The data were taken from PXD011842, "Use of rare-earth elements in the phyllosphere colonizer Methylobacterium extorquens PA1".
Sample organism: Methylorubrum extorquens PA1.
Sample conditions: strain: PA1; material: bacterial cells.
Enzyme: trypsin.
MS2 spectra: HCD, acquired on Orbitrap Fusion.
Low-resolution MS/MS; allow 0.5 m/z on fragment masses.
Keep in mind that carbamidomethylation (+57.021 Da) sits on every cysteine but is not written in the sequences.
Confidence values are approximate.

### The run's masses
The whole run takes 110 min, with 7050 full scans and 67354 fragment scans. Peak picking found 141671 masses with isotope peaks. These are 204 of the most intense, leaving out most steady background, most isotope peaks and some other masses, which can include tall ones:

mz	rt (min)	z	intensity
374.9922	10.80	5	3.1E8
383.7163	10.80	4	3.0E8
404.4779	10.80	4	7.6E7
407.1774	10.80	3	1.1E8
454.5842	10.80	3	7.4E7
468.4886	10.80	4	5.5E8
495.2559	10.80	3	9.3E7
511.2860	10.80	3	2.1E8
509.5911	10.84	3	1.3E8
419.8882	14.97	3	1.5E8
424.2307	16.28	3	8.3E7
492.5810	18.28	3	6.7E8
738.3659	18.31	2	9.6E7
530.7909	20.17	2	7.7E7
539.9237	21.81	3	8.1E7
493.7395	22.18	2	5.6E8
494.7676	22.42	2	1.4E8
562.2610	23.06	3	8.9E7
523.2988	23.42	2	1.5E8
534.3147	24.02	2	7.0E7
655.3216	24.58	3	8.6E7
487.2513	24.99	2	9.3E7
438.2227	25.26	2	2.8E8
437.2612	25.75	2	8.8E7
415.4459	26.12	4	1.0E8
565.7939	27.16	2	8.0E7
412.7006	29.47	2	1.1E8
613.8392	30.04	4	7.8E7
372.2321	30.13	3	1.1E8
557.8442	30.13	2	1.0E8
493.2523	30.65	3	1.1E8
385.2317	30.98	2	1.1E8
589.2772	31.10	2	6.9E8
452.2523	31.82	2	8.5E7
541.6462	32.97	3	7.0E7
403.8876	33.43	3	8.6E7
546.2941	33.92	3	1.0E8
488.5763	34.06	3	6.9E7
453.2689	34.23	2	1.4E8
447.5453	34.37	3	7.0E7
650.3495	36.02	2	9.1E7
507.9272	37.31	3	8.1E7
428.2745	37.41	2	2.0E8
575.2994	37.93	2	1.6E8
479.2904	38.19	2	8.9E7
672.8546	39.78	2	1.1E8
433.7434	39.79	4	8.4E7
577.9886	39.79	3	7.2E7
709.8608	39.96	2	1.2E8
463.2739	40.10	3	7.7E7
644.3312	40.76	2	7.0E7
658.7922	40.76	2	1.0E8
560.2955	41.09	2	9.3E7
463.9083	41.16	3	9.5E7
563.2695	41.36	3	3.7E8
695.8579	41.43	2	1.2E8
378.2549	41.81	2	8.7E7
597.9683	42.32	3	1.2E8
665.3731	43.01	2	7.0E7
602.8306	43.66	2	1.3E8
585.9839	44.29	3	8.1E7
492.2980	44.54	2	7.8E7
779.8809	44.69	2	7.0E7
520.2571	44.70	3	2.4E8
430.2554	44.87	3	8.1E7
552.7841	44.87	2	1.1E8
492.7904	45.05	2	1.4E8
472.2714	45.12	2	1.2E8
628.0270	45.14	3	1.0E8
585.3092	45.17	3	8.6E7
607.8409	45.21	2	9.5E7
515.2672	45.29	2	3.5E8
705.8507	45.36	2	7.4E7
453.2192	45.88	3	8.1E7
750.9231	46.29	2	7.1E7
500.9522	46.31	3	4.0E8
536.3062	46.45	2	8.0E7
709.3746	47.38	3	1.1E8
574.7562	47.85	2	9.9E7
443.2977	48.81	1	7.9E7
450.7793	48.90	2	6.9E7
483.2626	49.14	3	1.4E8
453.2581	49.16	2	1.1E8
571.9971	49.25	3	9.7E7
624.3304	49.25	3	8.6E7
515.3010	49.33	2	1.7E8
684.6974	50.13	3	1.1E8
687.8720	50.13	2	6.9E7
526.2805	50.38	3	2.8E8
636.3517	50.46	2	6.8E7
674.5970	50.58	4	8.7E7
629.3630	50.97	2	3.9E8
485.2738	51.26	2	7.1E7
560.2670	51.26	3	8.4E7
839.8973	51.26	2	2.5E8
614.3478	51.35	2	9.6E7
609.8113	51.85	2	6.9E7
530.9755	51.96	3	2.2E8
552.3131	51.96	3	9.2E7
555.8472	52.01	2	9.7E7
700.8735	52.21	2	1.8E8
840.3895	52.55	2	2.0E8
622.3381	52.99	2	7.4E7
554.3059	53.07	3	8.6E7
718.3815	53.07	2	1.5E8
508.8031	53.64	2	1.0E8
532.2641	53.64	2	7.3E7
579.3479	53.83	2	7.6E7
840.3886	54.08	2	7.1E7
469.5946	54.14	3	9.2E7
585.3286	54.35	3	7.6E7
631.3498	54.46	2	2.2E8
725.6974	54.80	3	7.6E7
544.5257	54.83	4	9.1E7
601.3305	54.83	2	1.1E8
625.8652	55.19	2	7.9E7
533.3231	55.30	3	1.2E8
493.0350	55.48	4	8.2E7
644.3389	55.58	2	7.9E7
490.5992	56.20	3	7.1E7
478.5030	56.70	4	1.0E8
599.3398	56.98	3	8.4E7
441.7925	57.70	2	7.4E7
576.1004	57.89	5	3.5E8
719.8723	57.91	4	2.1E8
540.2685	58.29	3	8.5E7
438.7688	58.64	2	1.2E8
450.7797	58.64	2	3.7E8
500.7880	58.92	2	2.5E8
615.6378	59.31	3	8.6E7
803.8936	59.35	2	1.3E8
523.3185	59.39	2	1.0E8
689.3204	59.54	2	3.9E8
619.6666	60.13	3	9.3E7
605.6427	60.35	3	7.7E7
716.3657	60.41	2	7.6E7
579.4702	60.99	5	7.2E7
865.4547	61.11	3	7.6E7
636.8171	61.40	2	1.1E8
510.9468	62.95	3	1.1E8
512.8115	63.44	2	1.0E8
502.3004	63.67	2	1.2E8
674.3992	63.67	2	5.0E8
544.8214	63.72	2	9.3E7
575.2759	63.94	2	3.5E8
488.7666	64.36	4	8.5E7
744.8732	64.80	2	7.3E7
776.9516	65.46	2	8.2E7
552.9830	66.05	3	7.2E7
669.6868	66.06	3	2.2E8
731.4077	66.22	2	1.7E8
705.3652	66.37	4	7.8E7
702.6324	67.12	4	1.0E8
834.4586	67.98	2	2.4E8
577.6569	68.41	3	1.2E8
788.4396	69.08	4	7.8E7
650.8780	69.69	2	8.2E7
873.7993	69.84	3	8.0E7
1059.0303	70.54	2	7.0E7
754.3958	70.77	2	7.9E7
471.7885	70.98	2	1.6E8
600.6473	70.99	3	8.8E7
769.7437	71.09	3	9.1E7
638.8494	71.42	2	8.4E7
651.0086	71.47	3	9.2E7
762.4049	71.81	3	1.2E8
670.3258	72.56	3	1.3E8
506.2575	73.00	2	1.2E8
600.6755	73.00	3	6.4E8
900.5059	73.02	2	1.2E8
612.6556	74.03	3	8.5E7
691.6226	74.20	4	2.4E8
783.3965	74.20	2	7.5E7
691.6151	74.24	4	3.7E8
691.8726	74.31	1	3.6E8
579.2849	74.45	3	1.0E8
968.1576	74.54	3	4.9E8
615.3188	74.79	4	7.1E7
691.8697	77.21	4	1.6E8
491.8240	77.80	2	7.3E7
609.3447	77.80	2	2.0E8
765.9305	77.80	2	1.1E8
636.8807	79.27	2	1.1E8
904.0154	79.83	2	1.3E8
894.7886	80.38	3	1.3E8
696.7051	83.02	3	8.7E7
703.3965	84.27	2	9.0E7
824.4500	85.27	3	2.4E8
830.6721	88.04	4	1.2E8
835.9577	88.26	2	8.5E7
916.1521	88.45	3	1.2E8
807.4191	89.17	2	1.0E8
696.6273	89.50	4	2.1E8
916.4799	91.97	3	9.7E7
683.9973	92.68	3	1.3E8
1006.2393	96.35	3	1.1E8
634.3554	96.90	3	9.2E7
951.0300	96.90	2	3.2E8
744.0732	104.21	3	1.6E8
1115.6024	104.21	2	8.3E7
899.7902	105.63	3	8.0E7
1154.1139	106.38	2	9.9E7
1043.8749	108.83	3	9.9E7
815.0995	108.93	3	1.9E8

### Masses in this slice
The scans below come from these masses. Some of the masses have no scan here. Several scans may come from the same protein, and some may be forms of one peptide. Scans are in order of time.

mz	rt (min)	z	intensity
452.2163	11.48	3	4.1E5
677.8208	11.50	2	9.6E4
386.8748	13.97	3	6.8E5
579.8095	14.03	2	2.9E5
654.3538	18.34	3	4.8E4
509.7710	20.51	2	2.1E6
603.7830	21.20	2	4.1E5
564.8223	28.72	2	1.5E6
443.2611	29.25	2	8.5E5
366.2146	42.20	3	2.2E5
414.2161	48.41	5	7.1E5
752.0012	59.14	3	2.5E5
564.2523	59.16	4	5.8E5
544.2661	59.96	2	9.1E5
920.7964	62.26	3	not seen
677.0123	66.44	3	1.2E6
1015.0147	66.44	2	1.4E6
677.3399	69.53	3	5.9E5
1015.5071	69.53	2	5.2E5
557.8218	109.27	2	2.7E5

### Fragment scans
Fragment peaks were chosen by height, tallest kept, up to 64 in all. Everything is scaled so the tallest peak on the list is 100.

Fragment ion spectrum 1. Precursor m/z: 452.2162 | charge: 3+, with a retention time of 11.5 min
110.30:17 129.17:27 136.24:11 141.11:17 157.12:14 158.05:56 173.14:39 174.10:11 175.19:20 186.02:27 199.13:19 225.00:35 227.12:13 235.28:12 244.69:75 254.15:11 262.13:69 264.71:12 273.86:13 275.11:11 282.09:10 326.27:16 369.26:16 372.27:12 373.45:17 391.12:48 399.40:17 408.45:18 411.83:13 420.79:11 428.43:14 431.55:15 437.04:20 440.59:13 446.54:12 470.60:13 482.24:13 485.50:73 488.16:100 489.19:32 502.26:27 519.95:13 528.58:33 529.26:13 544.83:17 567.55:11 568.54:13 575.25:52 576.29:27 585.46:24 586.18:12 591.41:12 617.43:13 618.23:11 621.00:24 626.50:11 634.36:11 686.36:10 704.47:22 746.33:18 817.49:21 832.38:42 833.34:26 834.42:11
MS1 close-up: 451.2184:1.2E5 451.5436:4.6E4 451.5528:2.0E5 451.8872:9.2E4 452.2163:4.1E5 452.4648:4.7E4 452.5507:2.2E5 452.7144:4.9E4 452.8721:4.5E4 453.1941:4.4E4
Suggested sequence: NALSHGAESPESR
Match confidence: secure, 99%
Protein: Chemotaxis protein CheA (TK0001_2943, A0A2N9AQA3, Methylorubrum extorquens)
What each peak is: y1-H2O = 157.12 | a2 = 158.05 | y1 = 175.19 | b2 = 186.02 | y4^2 = 244.69 | y2 = 262.13 | b7^2 = 326.27 | y3 = 391.12 | p-H2O^3 = 446.54 | y9^2 = 485.50 | y4 = 488.16 | y4 13C = 489.19 | y10^2 = 528.58 | y5 = 575.25 | y11^2 = 585.46 | y12^2 = 621.00 | y6 = 704.47 | y8 = 832.38 | y8 13C = 833.34

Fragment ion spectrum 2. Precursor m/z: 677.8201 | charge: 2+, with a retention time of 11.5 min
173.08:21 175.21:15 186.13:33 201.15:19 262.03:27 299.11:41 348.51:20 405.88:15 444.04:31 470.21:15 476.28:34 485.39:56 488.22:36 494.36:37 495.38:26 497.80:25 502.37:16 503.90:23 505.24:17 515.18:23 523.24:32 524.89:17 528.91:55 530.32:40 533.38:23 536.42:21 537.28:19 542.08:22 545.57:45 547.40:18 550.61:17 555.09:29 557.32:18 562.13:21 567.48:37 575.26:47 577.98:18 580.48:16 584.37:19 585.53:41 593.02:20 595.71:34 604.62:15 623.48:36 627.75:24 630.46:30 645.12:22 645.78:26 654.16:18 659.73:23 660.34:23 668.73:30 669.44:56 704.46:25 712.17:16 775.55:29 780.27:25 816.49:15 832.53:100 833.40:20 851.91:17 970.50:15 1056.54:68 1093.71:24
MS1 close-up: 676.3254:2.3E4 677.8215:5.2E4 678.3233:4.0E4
The same neutral mass as scan 1, at another charge and at about the same time. Shared peaks include scan 1's y2, y4, y5, y6, y8, y9^2, y10^2 and y11^2.
Suggested sequence: NALSHGAESPESR
Match confidence: secure, 99%
Protein: Chemotaxis protein CheA (TK0001_2943, A0A2N9AQA3, Methylorubrum extorquens)
What each peak is: y1 = 175.21 | b2 = 186.13 | y2 = 262.03 | b3 = 299.11 | y4-H2O = 470.21 | y9^2 = 485.39 | y4 = 488.22 | b5-H2O = 505.24 | b5 = 523.24 | y10^2 = 528.91 | b11^2 = 547.40 | y5-H2O = 557.32 | b6-H2O = 562.13 | y5 = 575.26 | y11^2 = 585.53 | p-H2O^2 = 668.73 | y6 = 704.46 | y7 = 775.55 | b8 = 780.27 | y8 = 832.53 | y8 13C = 833.40 | y10 = 1056.54

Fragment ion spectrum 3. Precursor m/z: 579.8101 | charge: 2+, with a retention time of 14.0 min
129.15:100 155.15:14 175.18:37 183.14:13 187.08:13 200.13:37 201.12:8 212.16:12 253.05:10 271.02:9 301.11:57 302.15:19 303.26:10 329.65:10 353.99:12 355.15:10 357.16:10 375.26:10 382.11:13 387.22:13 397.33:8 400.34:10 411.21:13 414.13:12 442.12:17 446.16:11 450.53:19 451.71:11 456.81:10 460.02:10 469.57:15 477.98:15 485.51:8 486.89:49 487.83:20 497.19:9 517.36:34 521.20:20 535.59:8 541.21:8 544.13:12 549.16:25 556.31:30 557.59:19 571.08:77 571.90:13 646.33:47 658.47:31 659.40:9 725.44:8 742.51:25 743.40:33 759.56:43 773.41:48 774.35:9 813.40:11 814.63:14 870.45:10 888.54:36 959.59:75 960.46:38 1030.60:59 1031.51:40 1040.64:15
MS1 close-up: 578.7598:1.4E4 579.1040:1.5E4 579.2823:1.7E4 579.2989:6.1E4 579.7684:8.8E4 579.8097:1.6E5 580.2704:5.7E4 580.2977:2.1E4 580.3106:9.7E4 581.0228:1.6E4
Suggested sequence: KAAEIEAAAER
Match confidence: secure, 99%
Protein: Uncharacterized protein (KEC54_23360, A0AAX3WEH6, Methylorubrum extorquens)
What each peak is: y1 = 175.18 | b2-NH3 = 183.14 | b2 = 200.13 | y3 = 375.26 | b4 = 400.34 | y4 = 446.16 | y5 = 517.36 | p-H2O^2 = 571.08 | y6 = 646.33 | y7 = 759.56 | y8 = 888.54 | y9 = 959.59 | y9 13C = 960.46 | y10 = 1030.60 | y10 13C = 1031.51

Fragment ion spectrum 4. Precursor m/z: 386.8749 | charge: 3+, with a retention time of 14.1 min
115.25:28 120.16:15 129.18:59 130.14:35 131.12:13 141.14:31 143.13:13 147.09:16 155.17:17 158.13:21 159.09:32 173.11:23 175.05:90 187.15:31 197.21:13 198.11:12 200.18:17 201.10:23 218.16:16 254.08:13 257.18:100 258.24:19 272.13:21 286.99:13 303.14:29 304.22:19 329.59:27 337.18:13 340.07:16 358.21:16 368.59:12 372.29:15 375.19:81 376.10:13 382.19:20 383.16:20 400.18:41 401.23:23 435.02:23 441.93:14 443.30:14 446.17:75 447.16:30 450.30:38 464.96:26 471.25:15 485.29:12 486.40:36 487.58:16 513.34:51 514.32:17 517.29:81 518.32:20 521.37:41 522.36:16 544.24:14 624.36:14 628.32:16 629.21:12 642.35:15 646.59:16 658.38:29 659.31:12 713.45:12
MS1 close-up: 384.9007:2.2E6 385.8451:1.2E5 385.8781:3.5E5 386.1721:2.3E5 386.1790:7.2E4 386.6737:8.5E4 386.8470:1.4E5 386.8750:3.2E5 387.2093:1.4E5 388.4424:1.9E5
The same neutral mass as scan 3, at another charge and at about the same time. The peaks in common include scan 3's b2, b4, y1, y3, y4 and y5.
Suggested sequence: KAAEIEAAAER
Match confidence: secure, 99%
Protein: Uncharacterized protein (KEC54_23360, A0AAX3WEH6, Methylorubrum extorquens)
What each peak is: y1 = 175.05 | b2 = 200.18 | b3-NH3 = 254.08 | b5^2 = 257.18 | y3 = 375.19 | y3 13C = 376.10 | b4-H2O = 382.19 | b4 = 400.18 | y4 = 446.17 | y4 13C = 447.16 | b5 = 513.34 | b5 13C = 514.32 | y5 = 517.29 | y5 13C = 518.32 | b6-H2O = 624.36 | b6 = 642.35 | b7 = 713.45

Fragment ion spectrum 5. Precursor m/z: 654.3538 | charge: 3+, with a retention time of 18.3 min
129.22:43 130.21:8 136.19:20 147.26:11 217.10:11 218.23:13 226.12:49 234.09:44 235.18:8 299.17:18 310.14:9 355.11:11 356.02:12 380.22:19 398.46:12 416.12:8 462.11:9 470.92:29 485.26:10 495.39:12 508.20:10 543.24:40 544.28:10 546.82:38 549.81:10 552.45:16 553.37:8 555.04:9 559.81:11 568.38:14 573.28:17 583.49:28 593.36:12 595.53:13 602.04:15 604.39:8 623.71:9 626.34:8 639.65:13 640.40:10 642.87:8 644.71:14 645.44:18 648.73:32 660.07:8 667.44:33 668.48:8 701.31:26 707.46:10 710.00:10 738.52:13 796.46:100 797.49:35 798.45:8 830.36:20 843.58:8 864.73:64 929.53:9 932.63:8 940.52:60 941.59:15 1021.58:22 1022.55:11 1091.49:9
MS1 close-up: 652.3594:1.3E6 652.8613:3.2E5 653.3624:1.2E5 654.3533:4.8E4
Suggested sequence: AARPTAVEPKPAQTPPDSK
Match confidence: secure, 99%
Protein: Xanthine dehydrogenase (BK022_16680, A0A1S1P3K5, Methylorubrum extorquens)
What each peak is: y1-H2O = 129.22 | y1 = 147.26 | y2-NH3 = 217.10 | y2 = 234.09 | b3 = 299.17 | y9^2 = 470.92 | y5 = 543.24 | y5 13C = 544.28 | b11^2 = 559.81 | b6 = 568.38 | y11^2 = 583.49 | b12^2 = 595.53 | y6-H2O = 626.34 | p-H2O^3 = 648.73 | b7 = 667.44 | b7 13C = 668.48 | b14^2 = 710.00 | b8 = 796.46 | b8 13C = 797.49 | y8 = 843.58 | b17^2 = 864.73 | y9 = 940.52 | y9 13C = 941.59 | b10 = 1021.58 | b10 13C = 1022.55

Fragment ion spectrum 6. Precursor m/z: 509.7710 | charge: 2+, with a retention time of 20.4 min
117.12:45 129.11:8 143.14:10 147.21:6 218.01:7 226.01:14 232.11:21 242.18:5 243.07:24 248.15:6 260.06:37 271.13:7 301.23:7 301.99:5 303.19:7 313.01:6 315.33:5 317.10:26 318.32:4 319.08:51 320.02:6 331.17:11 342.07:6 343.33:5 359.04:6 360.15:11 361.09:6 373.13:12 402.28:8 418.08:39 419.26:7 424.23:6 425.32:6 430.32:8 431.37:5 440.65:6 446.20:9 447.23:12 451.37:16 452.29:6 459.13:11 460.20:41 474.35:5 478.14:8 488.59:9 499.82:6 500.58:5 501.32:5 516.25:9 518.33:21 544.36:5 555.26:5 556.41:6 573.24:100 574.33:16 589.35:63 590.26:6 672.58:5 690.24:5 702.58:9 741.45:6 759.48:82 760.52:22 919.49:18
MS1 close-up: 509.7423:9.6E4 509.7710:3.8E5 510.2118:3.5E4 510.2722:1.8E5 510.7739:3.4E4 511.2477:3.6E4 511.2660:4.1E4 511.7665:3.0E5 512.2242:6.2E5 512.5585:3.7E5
Suggested sequence: VCGIAAQATK
Match confidence: secure, 99%
Protein: Uncharacterized protein (BK022_27555, A0A1S1NKF1, Methylorubrum extorquens)
What each peak is: y1-H2O = 129.11 | y1 = 147.21 | a2 = 232.11 | b2-H2O = 242.18 | b2-NH3 = 243.07 | y2 = 248.15 | b2 = 260.06 | y3-H2O = 301.23 | b3 = 317.10 | y3 = 319.08 | a4 = 402.28 | y4 = 447.23 | y9-H2O^2 = 451.37 | y9^2 = 460.20 | y5 = 518.33 | y6 = 589.35 | y6 13C = 590.26 | y7 = 702.58 | y8-H2O = 741.45 | y8 = 759.48 | y8 13C = 760.52 | y9 = 919.49

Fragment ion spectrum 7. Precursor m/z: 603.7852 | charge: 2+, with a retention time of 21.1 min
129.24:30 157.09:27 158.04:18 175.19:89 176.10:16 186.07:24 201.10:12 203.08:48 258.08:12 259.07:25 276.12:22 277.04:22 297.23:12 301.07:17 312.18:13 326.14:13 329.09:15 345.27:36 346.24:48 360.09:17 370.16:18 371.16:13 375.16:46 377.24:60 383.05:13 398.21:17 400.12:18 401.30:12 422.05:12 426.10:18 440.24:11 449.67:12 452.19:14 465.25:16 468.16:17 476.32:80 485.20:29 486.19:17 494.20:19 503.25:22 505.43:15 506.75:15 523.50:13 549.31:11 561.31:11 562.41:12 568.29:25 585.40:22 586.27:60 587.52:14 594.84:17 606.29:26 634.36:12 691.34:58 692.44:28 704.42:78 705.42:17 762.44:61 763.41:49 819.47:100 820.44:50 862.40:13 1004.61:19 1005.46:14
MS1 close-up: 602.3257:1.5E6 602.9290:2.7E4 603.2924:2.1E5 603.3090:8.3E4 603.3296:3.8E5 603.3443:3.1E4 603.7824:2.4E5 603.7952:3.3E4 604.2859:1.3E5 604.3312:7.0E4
Suggested sequence: SDGQDVEVTTR
Match confidence: secure, 99%
Protein: Chemotaxis protein CheA (TK0001_2943, A0A2N9AQA3, Methylorubrum extorquens)
What each peak is: y1-H2O = 157.09 | y1 = 175.19 | b2 = 203.08 | y2 = 276.12 | b4-H2O = 370.16 | y3 = 377.24 | y4 = 476.32 | b5-H2O = 485.20 | b5 = 503.25 | p-H2O^2 = 594.84 | y6 = 704.42 | y6 13C = 705.42 | y7 = 819.47 | y7 13C = 820.44 | y9 = 1004.61 | y9 13C = 1005.46

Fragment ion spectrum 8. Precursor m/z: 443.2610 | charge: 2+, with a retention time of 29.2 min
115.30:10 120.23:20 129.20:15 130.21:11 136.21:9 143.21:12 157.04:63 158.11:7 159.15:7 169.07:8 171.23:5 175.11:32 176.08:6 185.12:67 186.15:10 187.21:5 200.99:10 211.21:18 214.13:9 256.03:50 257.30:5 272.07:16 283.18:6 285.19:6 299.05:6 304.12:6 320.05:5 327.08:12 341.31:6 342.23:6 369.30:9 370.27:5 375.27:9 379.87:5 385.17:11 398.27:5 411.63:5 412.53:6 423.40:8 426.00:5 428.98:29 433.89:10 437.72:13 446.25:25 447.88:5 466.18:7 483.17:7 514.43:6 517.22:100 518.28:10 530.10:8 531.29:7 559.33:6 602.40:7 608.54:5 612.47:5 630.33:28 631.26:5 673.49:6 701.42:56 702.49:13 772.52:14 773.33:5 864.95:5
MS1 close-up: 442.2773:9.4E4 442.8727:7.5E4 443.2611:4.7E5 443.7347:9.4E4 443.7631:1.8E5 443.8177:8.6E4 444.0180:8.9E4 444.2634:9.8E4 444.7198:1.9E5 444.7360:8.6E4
Suggested sequence: LAAIAAAER
Match confidence: secure, 99%
Protein: Uncharacterized protein (KEC54_23360, A0AAX3WEH6, Methylorubrum extorquens)
What each peak is: a2 = 157.04 | y1 = 175.11 | b2 = 185.12 | b3 = 256.03 | y2 = 304.12 | b4 = 369.30 | y3 = 375.27 | y4 = 446.25 | y5 = 517.22 | y5 13C = 518.28 | y6 = 630.33 | y6 13C = 631.26 | y7 = 701.42 | y7 13C = 702.49 | y8 = 772.52 | y8 13C = 773.33

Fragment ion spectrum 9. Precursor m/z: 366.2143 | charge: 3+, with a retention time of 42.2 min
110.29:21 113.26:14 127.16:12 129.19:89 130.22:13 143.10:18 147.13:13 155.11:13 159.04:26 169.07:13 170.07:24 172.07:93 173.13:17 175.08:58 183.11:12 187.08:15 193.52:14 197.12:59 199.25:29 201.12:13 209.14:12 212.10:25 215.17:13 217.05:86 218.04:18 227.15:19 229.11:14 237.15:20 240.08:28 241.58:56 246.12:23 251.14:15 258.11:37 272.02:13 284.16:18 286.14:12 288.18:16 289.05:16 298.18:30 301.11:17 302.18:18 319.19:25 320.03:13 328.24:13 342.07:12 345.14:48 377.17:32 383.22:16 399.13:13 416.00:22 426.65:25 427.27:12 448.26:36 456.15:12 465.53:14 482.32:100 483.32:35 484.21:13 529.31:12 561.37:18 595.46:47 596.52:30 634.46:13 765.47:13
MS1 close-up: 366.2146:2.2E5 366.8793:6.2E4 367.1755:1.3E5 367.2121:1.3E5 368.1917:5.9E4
Suggested sequence: MISGLIHVAR
Match confidence: secure, 99%
Protein: Glycosyl transferase (KEC54_10050, A0AAX3WKC8, Methylorubrum extorquens)
What each peak is: y1 = 175.08 | a2 = 217.05 | y2-NH3 = 229.11 | y4^2 = 241.58 | y2 = 246.12 | y5^2 = 298.18 | y3 = 345.14 | b7^2 = 377.17 | y7^2 = 383.22 | y8^2 or b8^2 = 426.65 | y4 = 482.32 | y5 = 595.46 | y7 = 765.47

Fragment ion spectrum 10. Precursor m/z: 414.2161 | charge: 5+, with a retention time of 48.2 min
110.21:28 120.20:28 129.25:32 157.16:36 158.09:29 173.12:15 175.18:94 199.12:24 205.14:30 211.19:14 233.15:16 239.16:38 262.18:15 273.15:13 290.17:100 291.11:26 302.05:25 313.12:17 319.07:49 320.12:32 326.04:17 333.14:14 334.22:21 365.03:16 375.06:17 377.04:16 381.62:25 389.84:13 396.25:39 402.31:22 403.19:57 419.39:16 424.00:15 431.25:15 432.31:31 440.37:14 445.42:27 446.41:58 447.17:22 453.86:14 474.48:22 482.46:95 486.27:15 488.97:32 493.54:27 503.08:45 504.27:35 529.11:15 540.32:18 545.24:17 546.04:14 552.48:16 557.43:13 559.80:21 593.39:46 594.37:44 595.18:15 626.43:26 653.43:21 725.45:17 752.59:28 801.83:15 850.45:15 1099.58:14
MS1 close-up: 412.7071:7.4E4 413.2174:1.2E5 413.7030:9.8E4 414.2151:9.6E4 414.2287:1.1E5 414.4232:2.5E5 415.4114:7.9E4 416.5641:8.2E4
Suggested sequence: no confident match

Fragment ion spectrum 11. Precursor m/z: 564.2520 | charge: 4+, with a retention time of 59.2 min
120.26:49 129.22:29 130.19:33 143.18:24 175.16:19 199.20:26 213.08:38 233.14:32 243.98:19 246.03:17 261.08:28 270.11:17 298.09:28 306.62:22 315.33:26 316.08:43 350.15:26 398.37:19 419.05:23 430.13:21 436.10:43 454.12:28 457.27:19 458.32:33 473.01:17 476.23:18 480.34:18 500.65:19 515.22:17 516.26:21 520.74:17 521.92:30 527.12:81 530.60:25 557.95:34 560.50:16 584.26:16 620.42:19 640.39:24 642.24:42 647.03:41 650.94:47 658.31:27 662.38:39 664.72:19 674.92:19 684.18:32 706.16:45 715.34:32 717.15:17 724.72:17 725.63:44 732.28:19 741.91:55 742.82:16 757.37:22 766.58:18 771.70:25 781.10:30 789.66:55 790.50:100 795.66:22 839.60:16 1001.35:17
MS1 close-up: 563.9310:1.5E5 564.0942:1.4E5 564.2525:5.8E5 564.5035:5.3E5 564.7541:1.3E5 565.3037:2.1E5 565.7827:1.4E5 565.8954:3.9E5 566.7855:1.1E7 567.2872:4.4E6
Suggested sequence: EWCSIPDSFSEGFKADHNK
Match confidence: secure, 99%
Protein: Uncharacterized protein (BK022_27555, A0A1S1NKF1, Methylorubrum extorquens)
What each peak is: immonium F = 120.26 | y2 = 261.08 | b2-H2O = 298.09 | b2 = 316.08 | y3 = 398.37 | b3 = 476.23 | y14^3 = 527.12 | y5 = 584.26 | y11^2 = 640.39 | y17^3 = 647.03 | b5-H2O = 658.31 | y12^2 = 684.18 | b13^2 = 771.70 | y14^2 = 789.66

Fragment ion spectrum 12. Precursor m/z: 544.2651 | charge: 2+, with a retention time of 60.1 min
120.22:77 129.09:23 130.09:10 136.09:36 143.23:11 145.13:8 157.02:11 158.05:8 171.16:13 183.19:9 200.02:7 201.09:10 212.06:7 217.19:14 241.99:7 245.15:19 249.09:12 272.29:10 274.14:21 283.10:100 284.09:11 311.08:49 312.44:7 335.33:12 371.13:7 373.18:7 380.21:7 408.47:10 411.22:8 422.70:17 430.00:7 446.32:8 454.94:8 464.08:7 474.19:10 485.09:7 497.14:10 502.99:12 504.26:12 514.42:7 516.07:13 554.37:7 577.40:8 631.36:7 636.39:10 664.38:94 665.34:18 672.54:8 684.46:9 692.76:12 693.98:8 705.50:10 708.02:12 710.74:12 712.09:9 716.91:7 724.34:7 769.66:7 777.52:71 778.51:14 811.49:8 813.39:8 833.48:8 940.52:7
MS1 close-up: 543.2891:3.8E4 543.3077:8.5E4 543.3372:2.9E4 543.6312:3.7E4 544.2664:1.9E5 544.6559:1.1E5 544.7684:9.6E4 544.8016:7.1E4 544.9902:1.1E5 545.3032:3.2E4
Suggested sequence: FYISLECR
Match confidence: secure, 99%
Protein: 7,8-dihydroneopterin aldolase (folB, A0AAX3WK14, Methylorubrum extorquens)
What each peak is: immonium Y = 136.09 | a2 = 283.10 | b2 = 311.08 | y2 = 335.33 | y3-H2O = 446.32 | y3 = 464.08 | y4 = 577.40 | y5 = 664.38 | y5 13C = 665.34 | y6 = 777.52 | y6 13C = 778.51 | y7 = 940.52

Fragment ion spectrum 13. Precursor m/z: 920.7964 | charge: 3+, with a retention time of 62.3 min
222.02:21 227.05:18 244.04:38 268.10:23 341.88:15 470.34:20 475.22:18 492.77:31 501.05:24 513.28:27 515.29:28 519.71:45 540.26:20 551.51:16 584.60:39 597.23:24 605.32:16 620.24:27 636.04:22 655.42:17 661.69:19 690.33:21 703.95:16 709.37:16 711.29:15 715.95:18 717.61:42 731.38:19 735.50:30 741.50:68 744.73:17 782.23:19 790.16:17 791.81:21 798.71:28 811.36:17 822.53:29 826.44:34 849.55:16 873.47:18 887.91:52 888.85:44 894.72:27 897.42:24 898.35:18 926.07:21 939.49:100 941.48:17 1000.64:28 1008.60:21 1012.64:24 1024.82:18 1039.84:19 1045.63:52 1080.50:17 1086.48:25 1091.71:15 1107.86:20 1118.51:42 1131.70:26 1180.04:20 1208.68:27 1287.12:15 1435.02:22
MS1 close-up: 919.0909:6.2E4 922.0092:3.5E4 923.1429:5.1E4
Suggested sequence: none found

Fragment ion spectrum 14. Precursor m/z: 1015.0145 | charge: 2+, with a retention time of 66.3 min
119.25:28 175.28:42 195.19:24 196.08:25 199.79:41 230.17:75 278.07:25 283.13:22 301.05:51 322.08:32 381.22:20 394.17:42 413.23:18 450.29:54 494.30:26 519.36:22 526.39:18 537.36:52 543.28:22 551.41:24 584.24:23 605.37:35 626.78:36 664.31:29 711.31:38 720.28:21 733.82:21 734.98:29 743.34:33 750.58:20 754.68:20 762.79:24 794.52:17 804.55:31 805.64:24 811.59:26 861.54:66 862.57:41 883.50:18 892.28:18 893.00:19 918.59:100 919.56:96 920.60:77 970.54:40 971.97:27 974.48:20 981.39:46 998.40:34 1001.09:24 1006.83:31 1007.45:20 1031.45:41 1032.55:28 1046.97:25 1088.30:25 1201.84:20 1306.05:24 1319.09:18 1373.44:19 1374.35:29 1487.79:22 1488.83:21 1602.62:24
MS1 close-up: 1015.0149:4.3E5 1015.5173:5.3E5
Suggested sequence: TQAQNGGGGGGLLGGPGLSGAFR
Match confidence: secure, 99%
Protein: Uncharacterized protein (BK022_27555, A0A1S1NKF1, Methylorubrum extorquens)
What each peak is: y1 = 175.28 | b2 = 230.17 | b3-H2O = 283.13 | b3 = 301.05 | y2 = 322.08 | y4 = 450.29 | y5-H2O = 519.36 | b5-NH3 = 526.39 | y5 = 537.36 | b5 = 543.28 | y18-H2O^2 = 734.98 | y8 = 804.55 | y9 = 861.54 | y9 13C = 862.57 | y10 = 918.59 | b12 = 998.40 | y11 = 1031.45 | y11 13C = 1032.55 | y13 = 1201.84

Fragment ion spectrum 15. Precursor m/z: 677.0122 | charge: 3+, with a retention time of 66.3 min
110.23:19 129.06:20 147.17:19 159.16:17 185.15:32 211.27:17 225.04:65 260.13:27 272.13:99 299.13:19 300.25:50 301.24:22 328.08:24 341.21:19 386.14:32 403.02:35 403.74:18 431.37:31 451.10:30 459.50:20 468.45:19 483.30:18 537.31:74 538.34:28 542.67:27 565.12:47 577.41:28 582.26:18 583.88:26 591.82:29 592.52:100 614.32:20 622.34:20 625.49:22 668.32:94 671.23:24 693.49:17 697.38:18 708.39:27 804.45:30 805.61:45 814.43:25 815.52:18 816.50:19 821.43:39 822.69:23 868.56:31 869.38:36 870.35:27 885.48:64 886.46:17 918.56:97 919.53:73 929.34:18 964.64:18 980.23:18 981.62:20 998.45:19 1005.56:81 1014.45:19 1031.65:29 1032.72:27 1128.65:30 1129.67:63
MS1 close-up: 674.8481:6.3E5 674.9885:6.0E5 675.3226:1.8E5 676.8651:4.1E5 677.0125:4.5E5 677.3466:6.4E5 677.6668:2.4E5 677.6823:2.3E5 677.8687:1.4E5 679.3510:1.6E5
Same neutral mass as scan 14, in a different charge state and at about the same time. Shared peaks include that scan's b12, y5, y8, y10 and y11.
Suggested sequence: TQAQNGGGGGGLLGGPGLSGAFR
Match confidence: probable, 90%
Protein: Uncharacterized protein (BK022_27555, A0A1S1NKF1, Methylorubrum extorquens)
What each peak is: y8^2 = 403.02 | y9^2 = 431.37 | y5 = 537.31 | y5 13C = 538.34 | b6-H2O = 582.26 | p-H2O^3 = 671.23 | b8-NH3 = 697.38 | y8 = 804.45 | b11 = 885.48 | b11 13C = 886.46 | y10 = 918.56 | y22^2 = 964.64 | b12 = 998.45 | y11 = 1031.65

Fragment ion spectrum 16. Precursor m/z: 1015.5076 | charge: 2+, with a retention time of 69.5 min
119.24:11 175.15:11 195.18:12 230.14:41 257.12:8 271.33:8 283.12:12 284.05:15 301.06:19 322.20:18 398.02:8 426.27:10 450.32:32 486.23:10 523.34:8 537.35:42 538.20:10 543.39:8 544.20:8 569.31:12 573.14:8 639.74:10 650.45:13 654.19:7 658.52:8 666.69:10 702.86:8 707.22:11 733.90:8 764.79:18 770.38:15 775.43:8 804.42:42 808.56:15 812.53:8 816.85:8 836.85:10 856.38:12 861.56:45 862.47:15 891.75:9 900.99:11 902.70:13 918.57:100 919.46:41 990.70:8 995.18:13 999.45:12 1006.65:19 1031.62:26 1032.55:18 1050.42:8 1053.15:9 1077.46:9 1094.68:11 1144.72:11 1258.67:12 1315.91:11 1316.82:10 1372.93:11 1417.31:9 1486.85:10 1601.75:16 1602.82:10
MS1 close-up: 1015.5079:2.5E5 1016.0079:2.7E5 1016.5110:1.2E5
Relative to scan 15, this peptide measures about 0.99 Da heavier. Shared peaks include scan 15's y5, y8, y10 and y11.
Suggested sequence: TQAQN[Deamidated]GGGGGGLLGGPGLSGAFR
Match confidence: secure, 98%
Protein: Uncharacterized protein (BK022_27555, A0A1S1NKF1, Methylorubrum extorquens)
What each peak is: y1 = 175.15 | b2 = 230.14 | b3-H2O = 283.12 | b3-NH3 = 284.05 | b3 = 301.06 | y2 = 322.20 | y4 = 450.32 | y5 = 537.35 | y5 13C = 538.20 | b5 = 544.20 | y6 = 650.45 | y15^2 = 658.52 | y8 = 804.42 | b10-NH3 = 812.53 | y9 = 861.56 | y9 13C = 862.47 | y21^2 = 900.99 | y10 = 918.57 | y10 13C = 919.46 | b12 = 999.45 | p-H2O^2 = 1006.65 | y11 = 1031.62 | y11 13C = 1032.55 | y12 = 1144.72 | y14 = 1258.67 | y18 = 1486.85 | y19 = 1601.75 | y19 13C = 1602.82

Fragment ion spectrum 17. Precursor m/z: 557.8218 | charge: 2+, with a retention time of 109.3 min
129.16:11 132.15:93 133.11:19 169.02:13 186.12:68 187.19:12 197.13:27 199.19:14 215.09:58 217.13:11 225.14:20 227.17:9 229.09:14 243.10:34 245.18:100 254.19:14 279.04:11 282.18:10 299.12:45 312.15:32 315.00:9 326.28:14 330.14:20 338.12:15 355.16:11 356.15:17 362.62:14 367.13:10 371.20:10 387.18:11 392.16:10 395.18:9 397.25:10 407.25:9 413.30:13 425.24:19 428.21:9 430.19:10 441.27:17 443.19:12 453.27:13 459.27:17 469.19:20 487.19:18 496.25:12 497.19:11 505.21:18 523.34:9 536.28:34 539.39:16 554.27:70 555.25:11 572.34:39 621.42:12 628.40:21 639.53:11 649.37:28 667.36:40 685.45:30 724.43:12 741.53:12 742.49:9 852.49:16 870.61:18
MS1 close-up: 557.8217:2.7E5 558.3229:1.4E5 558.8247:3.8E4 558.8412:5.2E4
Suggested sequence: ELLDTIGQLL
Match confidence: secure, 99%
Protein: Chemotaxis protein CheA (TK0001_2943, A0A2N9AQA3, Methylorubrum extorquens)
What each peak is: y1 = 132.15 | a2 = 215.09 | b2-H2O = 225.14 | y2-H2O = 227.17 | b2 = 243.10 | y2 = 245.18 | b3-H2O = 338.12 | b3 = 356.15 | y4-NH3 = 413.30 | y4 = 430.19 | b4-H2O = 453.27 | b5-H2O = 554.27 | b5-H2O 13C = 555.25 | b5 = 572.34 | b6-H2O = 667.36 | b6 = 685.45 | b7-H2O = 724.43 | b8-H2O = 852.49 | b8 = 870.61

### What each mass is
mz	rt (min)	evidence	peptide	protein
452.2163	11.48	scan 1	NALSHGAESPESR	Chemotaxis protein CheA (A0A2N9AQA3)
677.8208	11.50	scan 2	NALSHGAESPESR	Chemotaxis protein CheA (A0A2N9AQA3)
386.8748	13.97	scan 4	KAAEIEAAAER	Uncharacterized protein (A0AAX3WEH6)
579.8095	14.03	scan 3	KAAEIEAAAER	Uncharacterized protein (A0AAX3WEH6)
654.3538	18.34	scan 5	AARPTAVEPKPAQTPPDSK	Xanthine dehydrogenase (A0A1S1P3K5)
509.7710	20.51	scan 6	VCGIAAQATK	Uncharacterized protein (A0A1S1NKF1)
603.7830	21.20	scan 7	SDGQDVEVTTR	Chemotaxis protein CheA (A0A2N9AQA3)
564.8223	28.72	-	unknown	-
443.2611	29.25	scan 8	LAAIAAAER	Uncharacterized protein (A0AAX3WEH6)
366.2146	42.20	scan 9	MISGLIHVAR	Glycosyl transferase (A0AAX3WKC8)
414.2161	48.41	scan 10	unknown	-
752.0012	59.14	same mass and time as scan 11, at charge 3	EWCSIPDSFSEGFKADHNK	Uncharacterized protein (A0A1S1NKF1)
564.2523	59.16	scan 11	EWCSIPDSFSEGFKADHNK	Uncharacterized protein (A0A1S1NKF1)
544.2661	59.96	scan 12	FYISLECR	folB
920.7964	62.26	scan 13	unknown	-
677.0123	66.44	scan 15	TQAQNGGGGGGLLGGPGLSGAFR	Uncharacterized protein (A0A1S1NKF1)
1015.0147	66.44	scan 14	TQAQNGGGGGGLLGGPGLSGAFR	Uncharacterized protein (A0A1S1NKF1)
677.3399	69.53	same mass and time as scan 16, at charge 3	TQAQN[Deamidated]GGGGGGLLGGPGLSGAFR	Uncharacterized protein (A0A1S1NKF1)
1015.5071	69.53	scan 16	TQAQN[Deamidated]GGGGGGLLGGPGLSGAFR	Uncharacterized protein (A0A1S1NKF1)
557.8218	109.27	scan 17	ELLDTIGQLL	Chemotaxis protein CheA (A0A2N9AQA3)

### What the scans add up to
- Scans 1, 2, 7 and 17: 3 peptides of Chemotaxis protein CheA (TK0001_2943, A0A2N9AQA3, Methylorubrum extorquens). These scans cover residues 297-307, 331-343 and 739-748 of its 748 residues.
- Scans 3, 4 and 8: 2 peptides of Uncharacterized protein (KEC54_23360, A0AAX3WEH6, Methylorubrum extorquens). These scans cover residues 70-78 and 85-95 of its 122 residues.
- Scans 6, 11, 14, 15 and 16: 3 peptides of Uncharacterized protein (BK022_27555, A0A1S1NKF1, Methylorubrum extorquens). These scans cover residues 130-148, 156-165 and 172-194 of its 200 residues.